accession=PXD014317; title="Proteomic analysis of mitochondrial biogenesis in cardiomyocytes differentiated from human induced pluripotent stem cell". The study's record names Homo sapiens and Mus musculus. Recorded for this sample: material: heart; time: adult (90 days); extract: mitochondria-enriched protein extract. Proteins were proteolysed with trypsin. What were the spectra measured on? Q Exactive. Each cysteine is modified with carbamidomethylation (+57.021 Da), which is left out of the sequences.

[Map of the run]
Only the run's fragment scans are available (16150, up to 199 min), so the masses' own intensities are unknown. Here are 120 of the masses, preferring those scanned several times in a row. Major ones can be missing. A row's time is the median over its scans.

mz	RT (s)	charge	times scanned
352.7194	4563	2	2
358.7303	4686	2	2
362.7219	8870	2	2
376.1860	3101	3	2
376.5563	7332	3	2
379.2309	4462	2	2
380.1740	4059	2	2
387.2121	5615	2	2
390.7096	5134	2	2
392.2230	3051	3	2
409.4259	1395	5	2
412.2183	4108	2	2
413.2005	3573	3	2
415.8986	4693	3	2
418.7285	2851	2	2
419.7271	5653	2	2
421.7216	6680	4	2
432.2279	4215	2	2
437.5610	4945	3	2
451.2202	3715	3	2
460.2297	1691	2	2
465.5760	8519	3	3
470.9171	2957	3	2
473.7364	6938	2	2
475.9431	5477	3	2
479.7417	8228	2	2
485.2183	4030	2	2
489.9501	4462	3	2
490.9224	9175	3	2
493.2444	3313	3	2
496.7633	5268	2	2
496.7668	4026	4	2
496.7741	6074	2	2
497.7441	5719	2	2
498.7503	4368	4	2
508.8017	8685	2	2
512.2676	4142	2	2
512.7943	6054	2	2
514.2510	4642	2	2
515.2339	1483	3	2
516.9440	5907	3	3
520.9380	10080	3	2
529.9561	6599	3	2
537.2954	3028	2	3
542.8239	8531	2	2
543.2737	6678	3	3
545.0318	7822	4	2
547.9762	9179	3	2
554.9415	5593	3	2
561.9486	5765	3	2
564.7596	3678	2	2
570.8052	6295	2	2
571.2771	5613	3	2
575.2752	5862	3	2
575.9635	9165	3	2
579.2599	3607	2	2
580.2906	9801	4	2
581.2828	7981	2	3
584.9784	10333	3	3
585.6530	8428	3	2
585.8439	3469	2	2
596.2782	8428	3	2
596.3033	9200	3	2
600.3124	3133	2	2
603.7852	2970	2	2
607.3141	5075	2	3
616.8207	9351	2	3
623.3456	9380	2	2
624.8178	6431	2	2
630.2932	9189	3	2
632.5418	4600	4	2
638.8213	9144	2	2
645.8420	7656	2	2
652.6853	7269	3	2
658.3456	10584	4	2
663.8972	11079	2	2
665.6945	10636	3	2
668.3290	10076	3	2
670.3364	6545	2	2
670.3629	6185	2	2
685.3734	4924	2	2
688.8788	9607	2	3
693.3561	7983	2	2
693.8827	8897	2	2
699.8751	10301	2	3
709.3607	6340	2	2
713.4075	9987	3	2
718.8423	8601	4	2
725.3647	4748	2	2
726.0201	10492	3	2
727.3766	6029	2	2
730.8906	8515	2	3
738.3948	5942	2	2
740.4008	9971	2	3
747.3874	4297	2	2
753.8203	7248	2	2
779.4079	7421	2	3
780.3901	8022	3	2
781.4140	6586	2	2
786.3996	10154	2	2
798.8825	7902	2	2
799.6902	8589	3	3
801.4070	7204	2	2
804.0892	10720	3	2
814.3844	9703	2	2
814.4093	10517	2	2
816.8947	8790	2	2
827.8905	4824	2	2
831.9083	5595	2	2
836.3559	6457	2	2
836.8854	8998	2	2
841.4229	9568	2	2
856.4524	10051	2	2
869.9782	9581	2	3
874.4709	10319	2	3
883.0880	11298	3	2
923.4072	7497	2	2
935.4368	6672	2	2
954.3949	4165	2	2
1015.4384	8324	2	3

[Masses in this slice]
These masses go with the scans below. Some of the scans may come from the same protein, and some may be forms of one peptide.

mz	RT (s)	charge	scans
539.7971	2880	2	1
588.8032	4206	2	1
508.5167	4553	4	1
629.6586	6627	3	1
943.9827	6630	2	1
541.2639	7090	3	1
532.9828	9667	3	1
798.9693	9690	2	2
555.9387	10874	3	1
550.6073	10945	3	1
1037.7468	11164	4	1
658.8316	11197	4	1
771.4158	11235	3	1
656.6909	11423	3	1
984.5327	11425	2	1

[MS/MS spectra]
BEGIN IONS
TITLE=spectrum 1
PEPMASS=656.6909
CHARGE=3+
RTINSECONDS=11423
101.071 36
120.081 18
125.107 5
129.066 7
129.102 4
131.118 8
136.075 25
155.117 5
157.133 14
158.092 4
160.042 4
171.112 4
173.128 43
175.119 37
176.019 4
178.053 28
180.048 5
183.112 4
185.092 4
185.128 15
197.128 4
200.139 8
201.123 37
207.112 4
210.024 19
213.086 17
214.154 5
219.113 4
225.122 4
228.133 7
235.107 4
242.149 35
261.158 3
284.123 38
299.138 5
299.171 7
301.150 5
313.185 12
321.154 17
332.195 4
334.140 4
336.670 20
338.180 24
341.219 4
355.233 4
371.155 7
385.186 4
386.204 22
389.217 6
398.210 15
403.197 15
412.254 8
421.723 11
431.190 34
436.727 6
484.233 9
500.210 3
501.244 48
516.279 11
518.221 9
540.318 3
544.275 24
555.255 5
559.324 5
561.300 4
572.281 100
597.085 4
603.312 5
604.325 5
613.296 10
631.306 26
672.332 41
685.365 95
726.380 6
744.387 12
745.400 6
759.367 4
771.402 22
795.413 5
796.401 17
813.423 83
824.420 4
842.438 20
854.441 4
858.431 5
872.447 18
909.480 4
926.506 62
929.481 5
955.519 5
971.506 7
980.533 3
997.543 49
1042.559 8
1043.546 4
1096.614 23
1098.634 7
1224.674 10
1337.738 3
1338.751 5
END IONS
Interpretation: LSPDAFIQVALQLAYYR
Match confidence: very high
From: Carnitine O-acetyltransferase (Crat, P47934)
Matched peaks: 175.119 -> y1+; 338.180 -> y2+; 501.244 -> y3+; 572.281 -> y4+; 685.365 -> y5+; 813.423 -> y6+; 926.506 -> y7+; 997.543 -> y8+; 1096.614 -> y9+; 1224.674 -> y10+; 201.123 -> b2+; 484.233 -> b5+; 631.306 -> b6+; 744.387 -> b7+; 872.447 -> b8+; 971.506 -> b9+; 1042.559 -> b10+; 158.092 -> y1-NH3+; 321.154 -> y2-NH3+; 555.255 -> y4-NH3+; 796.401 -> y6-NH3+; 909.480 -> y7-NH3+; 604.325 -> y10-NH3++; 183.112 -> b2-H2O+; 613.296 -> b6-H2O+; 726.380 -> b7-H2O+; 854.441 -> b8-H2O+; 173.128 -> a2+; 603.312 -> a6+; 157.133 -> int(AL-CO); 171.112 -> int(VA); 185.092 -> int(SP); 185.128 -> int(AL); 200.139 -> int(QV-CO); 207.112 -> int(AY-CO); 213.086 -> int(PD); 214.154 -> int(IQ-CO); 219.113 -> int(AF); 228.133 -> int(QV); 235.107 -> int(AY); 242.149 -> int(IQ); 261.158 -> int(FI); 284.123 -> int(PDA); 299.171 -> int(QVA); 313.185 -> int(ALQ); 332.195 -> int(AFI); 334.140 -> int(DAF); 341.219 -> int(IQV); 355.233 -> int(LQL); 371.155 -> int(SPDA); 389.217 -> int(FIQ); 412.254 -> int(IQVA); 431.190 -> int(PDAF); 544.275 -> int(PDAFI); 672.332 -> int(PDAFIQ); 101.071 -> imm(Q); 120.081 -> imm(F); 136.075 -> imm(Y)

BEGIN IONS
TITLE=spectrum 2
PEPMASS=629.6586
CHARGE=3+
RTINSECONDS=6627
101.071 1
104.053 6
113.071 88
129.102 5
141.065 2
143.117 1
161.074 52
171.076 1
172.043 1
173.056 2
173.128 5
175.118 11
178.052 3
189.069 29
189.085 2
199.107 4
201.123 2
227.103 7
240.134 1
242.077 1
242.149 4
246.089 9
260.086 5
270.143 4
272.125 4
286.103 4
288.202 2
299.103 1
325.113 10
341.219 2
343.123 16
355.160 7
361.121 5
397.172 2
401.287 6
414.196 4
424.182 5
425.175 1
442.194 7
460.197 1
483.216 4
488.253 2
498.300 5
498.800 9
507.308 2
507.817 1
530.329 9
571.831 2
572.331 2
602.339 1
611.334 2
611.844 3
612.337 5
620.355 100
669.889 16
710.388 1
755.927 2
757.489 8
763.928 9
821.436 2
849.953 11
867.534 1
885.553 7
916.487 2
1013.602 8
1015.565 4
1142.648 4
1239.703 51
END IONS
Interpretation: GMGDSTVPEQQKVELLR
Match confidence: very high
From: Carnitine O-acetyltransferase (Crat, P47934)
Matched peaks: 175.118 -> y1+; 288.202 -> y2+; 401.287 -> y3+; 530.329 -> y4+; 757.489 -> y6+; 885.553 -> y7+; 1013.602 -> y8+; 507.308 -> y8++; 1142.648 -> y9+; 571.831 -> y9++; 1239.703 -> y10+; 620.355 -> y10++; 669.889 -> y11++; 763.928 -> y13++; 821.436 -> y14++; 849.953 -> y15++; 189.069 -> b2+; 246.089 -> b3+; 361.121 -> b4+; 867.534 -> y7-H2O+; 498.300 -> y8-H2O++; 611.844 -> y10-NH3++; 161.074 -> a2+; 171.076 -> int(ST-H2O); 173.056 -> int(GD); 173.128 -> int(TV-CO); 189.085 -> int(ST); 199.107 -> int(PE-CO); 201.123 -> int(TV); 227.103 -> int(PE); 242.077 -> int(GDS-H2O); 260.086 -> int(GDS); 355.160 -> int(PEQ); 483.216 -> int(PEQQ); 101.071 -> imm(Q); 104.053 -> imm(M); 572.331 -> y9++ M+1

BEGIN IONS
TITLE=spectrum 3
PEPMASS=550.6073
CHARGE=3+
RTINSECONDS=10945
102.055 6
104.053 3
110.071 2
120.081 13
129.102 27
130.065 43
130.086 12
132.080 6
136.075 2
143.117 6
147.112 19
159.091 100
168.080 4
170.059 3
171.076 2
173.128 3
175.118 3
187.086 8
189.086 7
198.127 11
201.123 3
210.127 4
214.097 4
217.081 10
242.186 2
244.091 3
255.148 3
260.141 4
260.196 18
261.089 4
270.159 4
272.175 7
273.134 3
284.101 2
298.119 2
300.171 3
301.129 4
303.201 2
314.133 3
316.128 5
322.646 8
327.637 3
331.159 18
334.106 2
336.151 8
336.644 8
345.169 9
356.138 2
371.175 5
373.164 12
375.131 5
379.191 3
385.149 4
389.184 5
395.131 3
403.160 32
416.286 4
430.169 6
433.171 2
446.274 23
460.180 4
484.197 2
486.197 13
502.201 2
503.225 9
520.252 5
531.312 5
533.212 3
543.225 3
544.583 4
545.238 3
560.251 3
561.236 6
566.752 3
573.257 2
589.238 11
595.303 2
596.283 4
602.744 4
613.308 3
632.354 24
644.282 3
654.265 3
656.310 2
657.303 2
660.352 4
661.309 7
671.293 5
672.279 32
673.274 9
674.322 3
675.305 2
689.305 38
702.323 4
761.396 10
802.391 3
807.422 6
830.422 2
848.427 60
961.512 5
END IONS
Interpretation: KMENWLSEWWLK
Match confidence: very high
From: Carnitine O-acetyltransferase (Crat, P47934)
Matched peaks: 147.112 -> y1+; 260.196 -> y2+; 446.274 -> y3+; 632.354 -> y4+; 761.396 -> y5+; 848.427 -> y6+; 961.512 -> y7+; 260.141 -> b2+; 389.184 -> b3+; 503.225 -> b4+; 689.305 -> b5+; 802.391 -> b6+; 129.102 -> y1-H2O+; 130.086 -> y1-NH3+; 242.186 -> y2-H2O+; 830.422 -> y6-H2O+; 371.175 -> b3-H2O+; 486.197 -> b4-NH3+; 671.293 -> b5-H2O+; 672.279 -> b5-NH3+; 336.151 -> b5-H2O++; 336.644 -> b5-NH3++; 661.309 -> a5+; 173.128 -> int(LS-CO); 189.086 -> int(SE-CO); 201.123 -> int(LS); 217.081 -> int(SE); 244.091 -> int(EN); 261.089 -> int(ME); 272.175 -> int(WL-CO); 273.134 -> int(NW-CO); 298.119 -> int(EW-H2O); 300.171 -> int(WL); 301.129 -> int(NW); 316.128 -> int(EW); 345.169 -> int(WW-CO); 373.164 -> int(WW); 375.131 -> int(MEN); 385.149 -> int(SEW-H2O); 403.160 -> int(SEW); 430.169 -> int(ENW); 589.238 -> int(SEWW); 102.055 -> imm(E); 104.053 -> imm(M); 159.091 -> imm(W)

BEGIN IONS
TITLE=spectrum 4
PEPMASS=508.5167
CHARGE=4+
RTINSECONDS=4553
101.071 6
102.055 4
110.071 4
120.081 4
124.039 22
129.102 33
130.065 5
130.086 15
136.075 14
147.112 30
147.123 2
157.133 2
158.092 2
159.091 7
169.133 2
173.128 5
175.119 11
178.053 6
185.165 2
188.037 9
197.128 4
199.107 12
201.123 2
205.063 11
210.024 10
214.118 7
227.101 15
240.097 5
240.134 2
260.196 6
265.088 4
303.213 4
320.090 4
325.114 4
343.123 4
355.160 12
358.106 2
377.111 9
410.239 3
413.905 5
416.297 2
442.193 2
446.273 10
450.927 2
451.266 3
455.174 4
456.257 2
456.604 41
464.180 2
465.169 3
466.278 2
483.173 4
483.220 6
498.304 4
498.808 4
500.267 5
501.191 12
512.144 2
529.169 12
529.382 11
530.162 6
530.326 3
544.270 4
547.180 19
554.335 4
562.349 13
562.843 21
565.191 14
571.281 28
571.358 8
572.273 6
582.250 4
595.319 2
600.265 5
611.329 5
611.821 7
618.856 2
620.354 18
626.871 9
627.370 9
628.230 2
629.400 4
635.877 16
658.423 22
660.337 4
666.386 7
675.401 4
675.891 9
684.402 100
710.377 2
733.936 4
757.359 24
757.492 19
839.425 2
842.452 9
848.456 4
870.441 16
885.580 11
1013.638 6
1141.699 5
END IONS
Interpretation: GM[+15.9949]GDSTVPEQQKVELLRK
Match confidence: very high
From: Carnitine O-acetyltransferase (Crat, P47934)
Matched peaks: 147.112 -> y1+; 303.213 -> y2+; 416.297 -> y3+; 529.382 -> y4+; 658.423 -> y5+; 757.492 -> y6+; 885.580 -> y7+; 1013.638 -> y8+; 1141.699 -> y9+; 571.358 -> y9++; 635.877 -> y10++; 684.402 -> y11++; 456.604 -> y11+++; 733.936 -> y12++; 205.063 -> b2+; 377.111 -> b4+; 565.191 -> b6+; 129.102 -> y1-H2O+; 130.086 -> y1-NH3+; 498.808 -> y8-NH3++; 562.349 -> y9-H2O++; 562.843 -> y9-NH3++; 626.871 -> y10-H2O++; 675.401 -> y11-H2O++; 675.891 -> y11-NH3++; 501.191 -> b6-CH4SO+; 547.180 -> b6-H2O+; 600.265 -> b7-CH4SO+; 169.133 -> int(VP-CO); 173.128 -> int(TV-CO); 197.128 -> int(VP); 199.107 -> int(PE-CO); 201.123 -> int(TV); 227.101 -> int(PE); 320.090 -> int(M[+15.9949]GD); 355.160 -> int(PEQ); 483.220 -> int(PEQQ); 710.377 -> int(PEQQKV); 101.071 -> imm(Q); 102.055 -> imm(E); 627.370 -> y10-H2O++ M+1

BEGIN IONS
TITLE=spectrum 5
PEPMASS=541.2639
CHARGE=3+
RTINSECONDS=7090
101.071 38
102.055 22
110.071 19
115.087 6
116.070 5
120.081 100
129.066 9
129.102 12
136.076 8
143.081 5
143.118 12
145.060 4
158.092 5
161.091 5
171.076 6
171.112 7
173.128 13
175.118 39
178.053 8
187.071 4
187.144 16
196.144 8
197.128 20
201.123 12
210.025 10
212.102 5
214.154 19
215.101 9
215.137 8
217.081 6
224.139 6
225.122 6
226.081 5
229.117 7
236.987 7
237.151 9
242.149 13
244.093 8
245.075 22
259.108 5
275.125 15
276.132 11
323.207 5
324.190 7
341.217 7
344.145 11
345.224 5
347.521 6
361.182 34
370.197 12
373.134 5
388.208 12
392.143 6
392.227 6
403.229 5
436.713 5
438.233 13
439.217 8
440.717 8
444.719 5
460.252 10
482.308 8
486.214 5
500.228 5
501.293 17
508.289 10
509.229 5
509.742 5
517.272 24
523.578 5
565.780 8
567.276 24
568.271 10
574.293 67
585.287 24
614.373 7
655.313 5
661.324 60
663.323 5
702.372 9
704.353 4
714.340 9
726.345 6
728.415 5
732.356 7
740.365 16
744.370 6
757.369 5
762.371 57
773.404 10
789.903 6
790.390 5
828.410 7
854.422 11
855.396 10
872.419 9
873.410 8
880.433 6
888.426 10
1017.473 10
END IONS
Interpretation: QLVDEFQTSGGVGER
Match confidence: very high
From: Carnitine O-acetyltransferase (Crat, P47934)
Matched peaks: 175.118 -> y1+; 361.182 -> y3+; 460.252 -> y4+; 517.272 -> y5+; 574.293 -> y6+; 661.324 -> y7+; 762.371 -> y8+; 242.149 -> b2+; 341.217 -> b3+; 585.287 -> b5+; 732.356 -> b6+; 158.092 -> y1-NH3+; 872.419 -> y9-H2O+; 873.410 -> y9-NH3+; 436.713 -> y9-H2O++; 224.139 -> b2-H2O+; 225.122 -> b2-NH3+; 323.207 -> b3-H2O+; 324.190 -> b3-NH3+; 438.233 -> b4-H2O+; 439.217 -> b4-NH3+; 567.276 -> b5-H2O+; 714.340 -> b6-H2O+; 101.071 -> a1+; 214.154 -> a2+; 145.060 -> int(SG); 187.071 -> int(GE); 215.101 -> int(VD); 217.081 -> int(DE-CO); 245.075 -> int(DE); 276.132 -> int(FQ); 344.145 -> int(VDE); 392.143 -> int(DEF); 102.055 -> imm(E); 120.081 -> imm(F)
Another precursor seems to contribute: HHLIINEATLEDAGHYAVR [z=4] - 275.125 -> b2+; 345.224 -> y3+; 388.208 -> b3+; 501.293 -> b4+; 508.289 -> y4+; 614.373 -> b5+; 728.415 -> b6+; 773.404 -> y7+; 888.426 -> y8+; 1017.473 -> y9+

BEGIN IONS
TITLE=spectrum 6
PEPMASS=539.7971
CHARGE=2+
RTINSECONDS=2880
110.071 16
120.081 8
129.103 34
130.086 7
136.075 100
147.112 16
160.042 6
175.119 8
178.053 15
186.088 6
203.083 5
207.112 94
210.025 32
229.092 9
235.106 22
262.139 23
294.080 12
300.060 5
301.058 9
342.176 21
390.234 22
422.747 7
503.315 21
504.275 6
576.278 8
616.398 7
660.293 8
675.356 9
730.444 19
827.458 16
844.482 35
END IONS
Interpretation: AYNNLIKDK
Match confidence: very high
From: Carnitine O-acetyltransferase (Crat, P47934)
Matched peaks: 147.112 -> y1+; 262.139 -> y2+; 390.234 -> y3+; 503.315 -> y4+; 616.398 -> y5+; 730.444 -> y6+; 844.482 -> y7+; 422.747 -> y7++; 504.275 -> y8++; 235.106 -> b2+; 576.278 -> b5+; 129.103 -> y1-H2O+; 130.086 -> y1-NH3+; 827.458 -> y7-NH3+; 207.112 -> a2+; 229.092 -> int(NN); 342.176 -> int(NNL); 136.075 -> imm(Y)

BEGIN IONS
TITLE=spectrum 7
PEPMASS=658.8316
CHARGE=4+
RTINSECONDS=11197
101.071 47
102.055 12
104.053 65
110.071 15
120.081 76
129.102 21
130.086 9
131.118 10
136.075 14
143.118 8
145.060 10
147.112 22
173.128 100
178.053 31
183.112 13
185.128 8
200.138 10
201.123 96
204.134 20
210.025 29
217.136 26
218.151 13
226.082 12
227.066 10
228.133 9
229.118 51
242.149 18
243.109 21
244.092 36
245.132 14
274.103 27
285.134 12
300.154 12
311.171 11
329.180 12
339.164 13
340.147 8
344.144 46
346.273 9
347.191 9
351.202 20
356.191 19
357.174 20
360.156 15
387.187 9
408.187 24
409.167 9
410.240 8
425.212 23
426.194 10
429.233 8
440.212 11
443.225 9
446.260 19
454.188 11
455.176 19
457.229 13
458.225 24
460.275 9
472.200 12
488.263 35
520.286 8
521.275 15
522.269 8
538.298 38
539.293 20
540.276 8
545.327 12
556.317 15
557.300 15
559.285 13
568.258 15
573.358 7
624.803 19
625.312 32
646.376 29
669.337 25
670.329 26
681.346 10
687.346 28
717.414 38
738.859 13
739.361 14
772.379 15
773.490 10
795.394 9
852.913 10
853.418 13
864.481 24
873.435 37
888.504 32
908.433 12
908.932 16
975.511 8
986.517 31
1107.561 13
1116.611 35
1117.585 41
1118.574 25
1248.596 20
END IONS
Interpretation: QNLSIMIQDLDIMMLTFHHFGK
Match confidence: very high
From: Carnitine O-acetyltransferase (Crat, P47934)
Matched peaks: 147.112 -> y1+; 204.134 -> y2+; 351.202 -> y3+; 488.263 -> y4+; 625.312 -> y5+; 772.379 -> y6+; 873.435 -> y7+; 986.517 -> y8+; 559.285 -> y9++; 1248.596 -> y10+; 624.803 -> y10++; 681.346 -> y11++; 738.859 -> y12++; 795.394 -> y13++; 852.913 -> y14++; 243.109 -> b2+; 356.191 -> b3+; 443.225 -> b4+; 556.317 -> b5+; 687.346 -> b6+; 129.102 -> y1-H2O+; 130.086 -> y1-NH3+; 908.433 -> y15-NH3++; 226.082 -> b2-NH3+; 339.164 -> b3-NH3+; 425.212 -> b4-H2O+; 426.194 -> b4-NH3+; 538.298 -> b5-H2O+; 669.337 -> b6-H2O+; 670.329 -> b6-NH3+; 101.071 -> a1+; 344.144 -> int(DLD); 357.174 -> int(IQD); 360.156 -> int(DIM); 457.229 -> int(DLDI); 472.200 -> int(QDLD); 104.053 -> imm(M); 110.071 -> imm(H); 120.081 -> imm(F); 739.361 -> y12++ M+1; 853.418 -> y14++ M+1; 908.932 -> y15-NH3++ M+1

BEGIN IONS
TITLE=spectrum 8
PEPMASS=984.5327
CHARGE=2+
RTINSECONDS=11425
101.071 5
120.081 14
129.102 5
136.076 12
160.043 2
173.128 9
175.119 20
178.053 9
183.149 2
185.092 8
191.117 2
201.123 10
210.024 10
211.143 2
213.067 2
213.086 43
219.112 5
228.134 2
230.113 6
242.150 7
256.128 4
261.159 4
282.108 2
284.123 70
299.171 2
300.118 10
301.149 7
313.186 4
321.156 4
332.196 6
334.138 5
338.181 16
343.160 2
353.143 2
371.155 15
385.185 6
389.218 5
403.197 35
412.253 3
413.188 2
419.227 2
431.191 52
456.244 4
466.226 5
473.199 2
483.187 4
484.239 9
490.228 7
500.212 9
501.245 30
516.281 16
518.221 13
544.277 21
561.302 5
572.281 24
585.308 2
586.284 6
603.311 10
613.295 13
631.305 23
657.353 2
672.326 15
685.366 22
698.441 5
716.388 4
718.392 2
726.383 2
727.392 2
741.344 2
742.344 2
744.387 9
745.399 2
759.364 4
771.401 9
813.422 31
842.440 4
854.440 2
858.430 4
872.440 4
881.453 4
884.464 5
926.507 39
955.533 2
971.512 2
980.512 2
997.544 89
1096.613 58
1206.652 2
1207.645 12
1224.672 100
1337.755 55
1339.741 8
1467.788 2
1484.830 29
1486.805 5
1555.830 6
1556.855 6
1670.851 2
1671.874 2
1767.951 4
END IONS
Same neutral mass as scan 1, at another charge and at about the same time. Shared peaks include that scan's y3+, y4+, y5+, y6+, y7+, y8+, y9+ and y10+.
Interpretation: LSPDAFIQVALQLAYYR
Match confidence: very high
From: Carnitine O-acetyltransferase (Crat, P47934)
Matched peaks: 175.119 -> y1+; 338.181 -> y2+; 501.245 -> y3+; 572.281 -> y4+; 685.366 -> y5+; 813.422 -> y6+; 926.507 -> y7+; 997.544 -> y8+; 1096.613 -> y9+; 1224.672 -> y10+; 1337.755 -> y11+; 1484.830 -> y12+; 1767.951 -> y15+; 884.464 -> y15++; 201.123 -> b2+; 484.239 -> b5+; 631.305 -> b6+; 744.387 -> b7+; 872.440 -> b8+; 971.512 -> b9+; 321.156 -> y2-NH3+; 980.512 -> y8-NH3+; 1207.645 -> y10-NH3+; 1467.788 -> y12-NH3+; 466.226 -> b5-H2O+; 613.295 -> b6-H2O+; 726.383 -> b7-H2O+; 854.440 -> b8-H2O+; 173.128 -> a2+; 456.244 -> a5+; 603.311 -> a6+; 185.092 -> int(SP); 191.117 -> int(AF-CO); 213.086 -> int(PD); 219.112 -> int(AF); 228.134 -> int(QV); 242.150 -> int(IQ); 261.159 -> int(FI); 282.108 -> int(SPD-H2O); 284.123 -> int(PDA); 299.171 -> int(QVA); 300.118 -> int(SPD); 313.186 -> int(ALQ); 332.196 -> int(AFI); 334.138 -> int(DAF); 371.155 -> int(SPDA); 389.218 -> int(FIQ); 412.253 -> int(IQVA); 431.191 -> int(PDAF); 544.277 -> int(PDAFI); 101.071 -> imm(Q); 120.081 -> imm(F); 136.076 -> imm(Y)

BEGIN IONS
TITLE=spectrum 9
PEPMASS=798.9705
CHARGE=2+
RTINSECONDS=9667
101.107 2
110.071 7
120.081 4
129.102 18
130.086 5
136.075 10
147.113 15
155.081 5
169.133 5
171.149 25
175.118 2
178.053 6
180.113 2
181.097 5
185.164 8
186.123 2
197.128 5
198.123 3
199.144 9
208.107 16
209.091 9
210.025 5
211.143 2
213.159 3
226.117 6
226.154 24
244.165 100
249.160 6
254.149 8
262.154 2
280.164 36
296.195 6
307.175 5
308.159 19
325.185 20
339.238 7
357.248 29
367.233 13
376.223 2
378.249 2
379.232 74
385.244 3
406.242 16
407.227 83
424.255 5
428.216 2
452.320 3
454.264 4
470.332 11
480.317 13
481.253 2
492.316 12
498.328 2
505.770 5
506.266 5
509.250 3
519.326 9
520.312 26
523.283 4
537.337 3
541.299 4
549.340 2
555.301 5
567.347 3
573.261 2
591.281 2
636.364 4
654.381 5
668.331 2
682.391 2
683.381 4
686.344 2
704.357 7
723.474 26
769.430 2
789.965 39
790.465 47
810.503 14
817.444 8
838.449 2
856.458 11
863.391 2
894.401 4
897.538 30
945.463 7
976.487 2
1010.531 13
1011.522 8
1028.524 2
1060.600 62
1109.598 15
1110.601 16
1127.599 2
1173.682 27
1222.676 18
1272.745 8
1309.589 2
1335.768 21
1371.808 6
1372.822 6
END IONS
Interpretation: QPVVIYSSPGVILPK
Match confidence: very high
From: Carnitine O-acetyltransferase (Crat, P47934)
Matched peaks: 147.113 -> y1+; 244.165 -> y2+; 357.248 -> y3+; 470.332 -> y4+; 723.474 -> y7+; 810.503 -> y8+; 897.538 -> y9+; 1060.600 -> y10+; 1173.682 -> y11+; 1272.745 -> y12+; 1371.808 -> y13+; 226.117 -> b2+; 325.185 -> b3+; 424.255 -> b4+; 537.337 -> b5+; 1127.599 -> b11+; 129.102 -> y1-H2O+; 130.086 -> y1-NH3+; 226.154 -> y2-H2O+; 339.238 -> y3-H2O+; 452.320 -> y4-H2O+; 208.107 -> b2-H2O+; 209.091 -> b2-NH3+; 307.175 -> b3-H2O+; 308.159 -> b3-NH3+; 406.242 -> b4-H2O+; 407.227 -> b4-NH3+; 519.326 -> b5-H2O+; 520.312 -> b5-NH3+; 682.391 -> b6-H2O+; 856.458 -> b8-H2O+; 1010.531 -> b10-H2O+; 1109.598 -> b11-H2O+; 1222.676 -> b12-H2O+; 1335.768 -> b13-H2O+; 198.123 -> a2+; 789.965 -> prec-H2O++; 155.081 -> int(PG); 169.133 -> int(PV-CO); 171.149 -> int(VV-CO); 185.164 -> int(VI-CO); 197.128 -> int(PV); 199.144 -> int(VV); 211.143 -> int(LP); 213.159 -> int(VI); 254.149 -> int(PGV); 296.195 -> int(PVV); 367.233 -> int(PGVI); 376.223 -> int(VIY); 480.317 -> int(PGVIL); 101.107 -> imm(K); 136.075 -> imm(Y); 790.465 -> prec-H2O++ M+1; 1110.601 -> b11-H2O+ M+1; 1372.822 -> y13+ M+1

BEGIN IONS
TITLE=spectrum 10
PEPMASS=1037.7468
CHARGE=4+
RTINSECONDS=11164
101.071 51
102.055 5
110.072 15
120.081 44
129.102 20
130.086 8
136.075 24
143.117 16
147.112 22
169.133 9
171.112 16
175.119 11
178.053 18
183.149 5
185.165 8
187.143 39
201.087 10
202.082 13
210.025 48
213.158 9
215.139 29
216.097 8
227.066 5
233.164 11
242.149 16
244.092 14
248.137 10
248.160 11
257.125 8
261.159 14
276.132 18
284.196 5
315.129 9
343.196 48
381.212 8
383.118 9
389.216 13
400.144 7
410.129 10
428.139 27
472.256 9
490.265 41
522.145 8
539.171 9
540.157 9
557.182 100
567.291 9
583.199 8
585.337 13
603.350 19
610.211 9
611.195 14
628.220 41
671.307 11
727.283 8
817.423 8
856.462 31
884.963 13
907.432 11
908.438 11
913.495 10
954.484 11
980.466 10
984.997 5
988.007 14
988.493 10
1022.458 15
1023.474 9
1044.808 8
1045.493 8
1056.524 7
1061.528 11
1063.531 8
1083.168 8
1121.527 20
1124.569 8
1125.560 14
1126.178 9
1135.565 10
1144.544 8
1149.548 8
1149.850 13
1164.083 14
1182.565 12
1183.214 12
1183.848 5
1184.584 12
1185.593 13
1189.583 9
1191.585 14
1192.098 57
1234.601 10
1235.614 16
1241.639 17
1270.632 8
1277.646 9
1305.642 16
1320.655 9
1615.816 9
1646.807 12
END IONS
Interpretation: TLQFIVAEDGSCGMVYEHAAAEGPPIVALVDHVMEYTK
Match confidence: high
From: Carnitine O-acetyltransferase (Crat, P47934)
Matched peaks: 147.112 -> y1+; 248.160 -> y2+; 671.307 -> y5+; 907.432 -> y7+; 1022.458 -> y8+; 1121.527 -> y9+; 1234.601 -> y10+; 1305.642 -> y11+; 856.462 -> y15++; 884.963 -> y16++; 984.997 -> y18++; 1124.569 -> y21++; 1270.632 -> y23++; 1182.565 -> y33+++; 215.139 -> b2+; 343.196 -> b3+; 490.265 -> b4+; 603.350 -> b5+; 129.102 -> y1-H2O+; 130.086 -> y1-NH3+; 472.256 -> b4-H2O+; 585.337 -> b5-H2O+; 1056.524 -> b10-H2O+; 1144.544 -> b11-NH3+; 187.143 -> a2+; 284.196 -> int(IVA); 389.216 -> int(LQF); 101.071 -> imm(Q); 102.055 -> imm(E); 110.072 -> imm(H); 120.081 -> imm(F); 136.075 -> imm(Y); 908.438 -> y7+ M+1; 1235.614 -> y10+ M+1

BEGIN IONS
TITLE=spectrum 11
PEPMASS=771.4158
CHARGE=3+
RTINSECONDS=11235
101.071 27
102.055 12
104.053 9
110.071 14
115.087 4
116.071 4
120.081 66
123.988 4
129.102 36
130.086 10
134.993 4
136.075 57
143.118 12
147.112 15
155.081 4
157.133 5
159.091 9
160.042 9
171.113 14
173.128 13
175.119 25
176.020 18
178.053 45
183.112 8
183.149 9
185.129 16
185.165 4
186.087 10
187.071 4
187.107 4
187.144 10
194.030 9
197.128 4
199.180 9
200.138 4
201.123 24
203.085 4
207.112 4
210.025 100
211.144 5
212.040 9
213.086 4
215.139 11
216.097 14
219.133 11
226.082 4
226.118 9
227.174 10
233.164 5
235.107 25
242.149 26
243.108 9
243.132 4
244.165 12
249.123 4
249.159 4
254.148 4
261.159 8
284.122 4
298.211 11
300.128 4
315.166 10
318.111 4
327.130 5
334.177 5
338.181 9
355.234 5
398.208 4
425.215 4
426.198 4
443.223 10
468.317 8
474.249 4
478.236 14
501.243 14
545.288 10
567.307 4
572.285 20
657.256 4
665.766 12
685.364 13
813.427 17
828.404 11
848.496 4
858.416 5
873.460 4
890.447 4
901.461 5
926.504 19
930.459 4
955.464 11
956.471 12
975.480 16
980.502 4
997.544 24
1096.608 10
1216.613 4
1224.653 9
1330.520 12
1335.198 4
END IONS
Against scan 1, the neutral mass is about 344.17 Da heavier. Recurring here: scan 1's y3+, y4+, y5+, y6+, y7+, y8+, y9+ and y10+. Moved by the same mass: that scan's b2+ to 545.288 (b5+ here), b5+ to 828.404 (b8+ here), b6+ to 975.480 (b9+ here), b8+ to 1216.613 (b11+ here).
Interpretation: SEKLSPDAFIQVALQLAYYR
Match confidence: very high
From: Carnitine O-acetyltransferase (Crat, P47934)
Matched peaks: 175.119 -> y1+; 338.181 -> y2+; 501.243 -> y3+; 572.285 -> y4+; 685.364 -> y5+; 813.427 -> y6+; 926.504 -> y7+; 997.544 -> y8+; 1096.608 -> y9+; 1224.653 -> y10+; 545.288 -> b5+; 828.404 -> b8+; 975.480 -> b9+; 1216.613 -> b11+; 980.502 -> y8-NH3+; 284.122 -> int(PDA); 355.234 -> int(LQL); 101.071 -> imm(Q); 102.055 -> imm(E); 120.081 -> imm(F); 136.075 -> imm(Y)

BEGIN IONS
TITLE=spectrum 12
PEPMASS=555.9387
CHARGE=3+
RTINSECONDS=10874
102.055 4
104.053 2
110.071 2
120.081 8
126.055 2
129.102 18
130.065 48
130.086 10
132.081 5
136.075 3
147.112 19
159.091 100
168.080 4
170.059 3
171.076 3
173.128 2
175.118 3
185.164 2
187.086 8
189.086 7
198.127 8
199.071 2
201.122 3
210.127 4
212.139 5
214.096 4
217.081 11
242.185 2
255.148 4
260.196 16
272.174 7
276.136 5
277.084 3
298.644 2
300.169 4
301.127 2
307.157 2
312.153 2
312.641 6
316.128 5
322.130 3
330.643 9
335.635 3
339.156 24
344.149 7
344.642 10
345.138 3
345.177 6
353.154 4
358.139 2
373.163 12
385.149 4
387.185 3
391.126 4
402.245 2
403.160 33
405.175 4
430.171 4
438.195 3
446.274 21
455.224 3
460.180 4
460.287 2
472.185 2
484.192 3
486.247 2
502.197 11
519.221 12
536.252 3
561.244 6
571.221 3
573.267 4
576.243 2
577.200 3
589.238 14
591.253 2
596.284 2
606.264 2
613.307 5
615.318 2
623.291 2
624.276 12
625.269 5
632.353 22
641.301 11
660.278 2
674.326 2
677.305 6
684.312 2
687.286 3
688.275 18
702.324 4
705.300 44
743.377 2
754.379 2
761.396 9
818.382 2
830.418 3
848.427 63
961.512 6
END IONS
Relative to scan 3, the neutral mass is about 15.99 Da heavier. Recurring here: scan 3's y1+, y2+, y3+, y4+, y5+, y6+ and y7+. Moved by the same mass: scan 3's b2+ to 276.136, b3+ to 405.175, b4+ to 519.221, b5+ to 705.300, b6+ to 818.382.
Interpretation: KM[+15.9949]ENWLSEWWLK
Match confidence: very high
From: Carnitine O-acetyltransferase (Crat, P47934)
Matched peaks: 147.112 -> y1+; 260.196 -> y2+; 446.274 -> y3+; 632.353 -> y4+; 761.396 -> y5+; 848.427 -> y6+; 961.512 -> y7+; 276.136 -> b2+; 405.175 -> b3+; 519.221 -> b4+; 705.300 -> b5+; 353.154 -> b5++; 818.382 -> b6+; 129.102 -> y1-H2O+; 130.086 -> y1-NH3+; 242.185 -> y2-H2O+; 830.418 -> y6-H2O+; 212.139 -> b2-CH4SO+; 455.224 -> b4-CH4SO+; 502.197 -> b4-NH3+; 641.301 -> b5-CH4SO+; 687.286 -> b5-H2O+; 688.275 -> b5-NH3+; 344.149 -> b5-H2O++; 344.642 -> b5-NH3++; 677.305 -> a5+; 173.128 -> int(LS-CO); 189.086 -> int(SE-CO); 199.071 -> int(SE-H2O); 201.122 -> int(LS); 217.081 -> int(SE); 272.174 -> int(WL-CO); 277.084 -> int(M[+15.9949]E); 300.169 -> int(WL); 301.127 -> int(NW); 316.128 -> int(EW); 373.163 -> int(WW); 385.149 -> int(SEW-H2O); 391.126 -> int(M[+15.9949]EN); 403.160 -> int(SEW); 430.171 -> int(ENW); 486.247 -> int(WWL); 589.238 -> int(SEWW); 102.055 -> imm(E); 104.053 -> imm(M); 159.091 -> imm(W)

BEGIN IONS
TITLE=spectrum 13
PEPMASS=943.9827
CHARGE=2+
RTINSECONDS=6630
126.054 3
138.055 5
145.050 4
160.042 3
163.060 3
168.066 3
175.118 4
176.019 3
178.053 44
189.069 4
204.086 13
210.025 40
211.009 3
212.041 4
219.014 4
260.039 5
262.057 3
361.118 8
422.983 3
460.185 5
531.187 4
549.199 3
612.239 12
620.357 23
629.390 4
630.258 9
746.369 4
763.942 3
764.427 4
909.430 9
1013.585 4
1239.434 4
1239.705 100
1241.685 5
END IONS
Same neutral mass as scan 2, at another charge and at about the same time. Shared peaks include that scan's b2+, b4+, y1+, y10+, y10++ and y13++.
Interpretation: GMGDSTVPEQQKVELLR
Match confidence: high
From: Carnitine O-acetyltransferase (Crat, P47934)
Matched peaks: 175.118 -> y1+; 629.390 -> y5+; 1239.705 -> y10+; 620.357 -> y10++; 763.942 -> y13++; 189.069 -> b2+; 361.118 -> b4+; 549.199 -> b6+; 531.187 -> b6-H2O+; 630.258 -> b7-H2O+

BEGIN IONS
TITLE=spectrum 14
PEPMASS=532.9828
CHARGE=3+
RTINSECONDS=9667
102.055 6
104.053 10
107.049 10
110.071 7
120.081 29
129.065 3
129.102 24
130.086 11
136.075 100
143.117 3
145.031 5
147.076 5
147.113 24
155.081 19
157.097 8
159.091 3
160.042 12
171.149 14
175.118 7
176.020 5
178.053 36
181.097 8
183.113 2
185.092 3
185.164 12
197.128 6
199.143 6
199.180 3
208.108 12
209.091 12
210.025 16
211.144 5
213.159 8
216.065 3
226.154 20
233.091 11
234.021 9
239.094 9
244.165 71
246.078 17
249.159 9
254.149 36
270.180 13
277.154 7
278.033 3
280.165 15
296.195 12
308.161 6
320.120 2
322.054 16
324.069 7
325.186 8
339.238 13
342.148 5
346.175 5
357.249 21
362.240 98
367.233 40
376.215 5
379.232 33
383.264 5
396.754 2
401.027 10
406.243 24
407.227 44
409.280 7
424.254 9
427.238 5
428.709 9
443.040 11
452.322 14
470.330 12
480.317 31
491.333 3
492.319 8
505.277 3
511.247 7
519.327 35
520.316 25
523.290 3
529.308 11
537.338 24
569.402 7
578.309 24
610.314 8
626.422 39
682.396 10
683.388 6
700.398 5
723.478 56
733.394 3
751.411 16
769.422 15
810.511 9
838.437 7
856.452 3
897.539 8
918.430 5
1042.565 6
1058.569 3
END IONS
The same neutral mass as scan 9, at another charge and at about the same time. Shared peaks include scan 9's b5+, y1+, y2+, y3+, y4+, y7+, y8+ and y9+.
Interpretation: QPVVIYSSPGVILPK
Match confidence: very high
From: Carnitine O-acetyltransferase (Crat, P47934)
Matched peaks: 147.113 -> y1+; 244.165 -> y2+; 357.249 -> y3+; 470.330 -> y4+; 569.402 -> y5+; 626.422 -> y6+; 723.478 -> y7+; 362.240 -> y7++; 810.511 -> y8+; 897.539 -> y9+; 325.186 -> b3+; 424.254 -> b4+; 537.338 -> b5+; 700.398 -> b6+; 129.102 -> y1-H2O+; 130.086 -> y1-NH3+; 226.154 -> y2-H2O+; 339.238 -> y3-H2O+; 452.322 -> y4-H2O+; 396.754 -> y8-H2O++; 208.108 -> b2-H2O+; 209.091 -> b2-NH3+; 308.161 -> b3-NH3+; 406.243 -> b4-H2O+; 407.227 -> b4-NH3+; 519.327 -> b5-H2O+; 520.316 -> b5-NH3+; 682.396 -> b6-H2O+; 769.422 -> b7-H2O+; 856.452 -> b8-H2O+; 155.081 -> int(PG); 157.097 -> int(GV); 171.149 -> int(VV-CO); 185.092 -> int(SP); 185.164 -> int(VI-CO); 197.128 -> int(PV); 199.143 -> int(VV); 211.144 -> int(LP); 213.159 -> int(VI); 249.159 -> int(IY-CO); 254.149 -> int(PGV); 270.180 -> int(GVI); 277.154 -> int(IY); 296.195 -> int(PVV); 367.233 -> int(PGVI); 383.264 -> int(GVIL); 409.280 -> int(PVVI); 480.317 -> int(PGVIL); 136.075 -> imm(Y)

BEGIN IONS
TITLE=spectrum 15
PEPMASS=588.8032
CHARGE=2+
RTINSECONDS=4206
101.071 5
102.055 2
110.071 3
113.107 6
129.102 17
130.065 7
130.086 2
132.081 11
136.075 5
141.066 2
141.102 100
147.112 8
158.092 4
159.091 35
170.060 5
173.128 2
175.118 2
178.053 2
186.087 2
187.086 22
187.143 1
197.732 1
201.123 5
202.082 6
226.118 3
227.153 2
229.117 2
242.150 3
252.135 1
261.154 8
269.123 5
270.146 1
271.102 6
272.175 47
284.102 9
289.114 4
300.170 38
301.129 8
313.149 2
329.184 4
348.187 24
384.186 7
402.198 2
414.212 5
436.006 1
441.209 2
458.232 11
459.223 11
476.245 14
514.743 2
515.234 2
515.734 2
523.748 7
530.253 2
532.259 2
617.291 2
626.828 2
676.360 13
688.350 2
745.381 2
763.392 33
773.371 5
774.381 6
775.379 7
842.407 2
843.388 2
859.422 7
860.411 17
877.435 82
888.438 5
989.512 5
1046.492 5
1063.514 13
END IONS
Interpretation: IWNSSLQSNK
Match confidence: very high
From: Carnitine O-acetyltransferase (Crat, P47934)
Matched peaks: 147.112 -> y1+; 261.154 -> y2+; 348.187 -> y3+; 476.245 -> y4+; 676.360 -> y6+; 763.392 -> y7+; 877.435 -> y8+; 1063.514 -> y9+; 532.259 -> y9++; 300.170 -> b2+; 414.212 -> b3+; 129.102 -> y1-H2O+; 130.086 -> y1-NH3+; 458.232 -> y4-H2O+; 459.223 -> y4-NH3+; 745.381 -> y7-H2O+; 859.422 -> y8-H2O+; 860.411 -> y8-NH3+; 1046.492 -> y9-NH3+; 523.748 -> y9-NH3++; 272.175 -> a2+; 173.128 -> int(SL-CO); 201.123 -> int(SL); 202.082 -> int(NS); 242.150 -> int(LQ); 271.102 -> int(NSS-H2O); 289.114 -> int(NSS); 301.129 -> int(WN); 329.184 -> int(SLQ); 402.198 -> int(NSSL); 101.071 -> imm(Q); 159.091 -> imm(W)

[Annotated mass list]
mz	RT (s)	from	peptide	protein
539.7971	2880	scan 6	AYNNLIKDK	Crat
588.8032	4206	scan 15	IWNSSLQSNK	Crat
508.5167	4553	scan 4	GM[+15.9949]GDSTVPEQQKVELLRK	Crat
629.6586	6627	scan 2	GMGDSTVPEQQKVELLR	Crat
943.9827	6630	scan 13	GMGDSTVPEQQKVELLR	Crat
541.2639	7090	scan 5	QLVDEFQTSGGVGER	Crat
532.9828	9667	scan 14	QPVVIYSSPGVILPK	Crat
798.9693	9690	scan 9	QPVVIYSSPGVILPK	Crat
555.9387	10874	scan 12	KM[+15.9949]ENWLSEWWLK	Crat
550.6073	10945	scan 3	KMENWLSEWWLK	Crat
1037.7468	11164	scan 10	TLQFIVAEDGSCGMVYEHAAAEGPPIVALVDHVMEYTK	Crat
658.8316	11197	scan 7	QNLSIMIQDLDIMMLTFHHFGK	Crat
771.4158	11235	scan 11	SEKLSPDAFIQVALQLAYYR	Crat
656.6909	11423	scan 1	LSPDAFIQVALQLAYYR	Crat
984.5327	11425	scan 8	LSPDAFIQVALQLAYYR	Crat

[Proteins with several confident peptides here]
- Scans 1, 2, 3, 4, 5, 6, 7, 8, 9, 10, 11, 12, 13, 14 and 15: 11 peptides of Carnitine O-acetyltransferase (Crat, P47934). These scans cover residues 68-82, 93-104, 112-126, 236-245, 262-270, 326-363, 398-419, 424-443 and 481-498 of its 626 residues.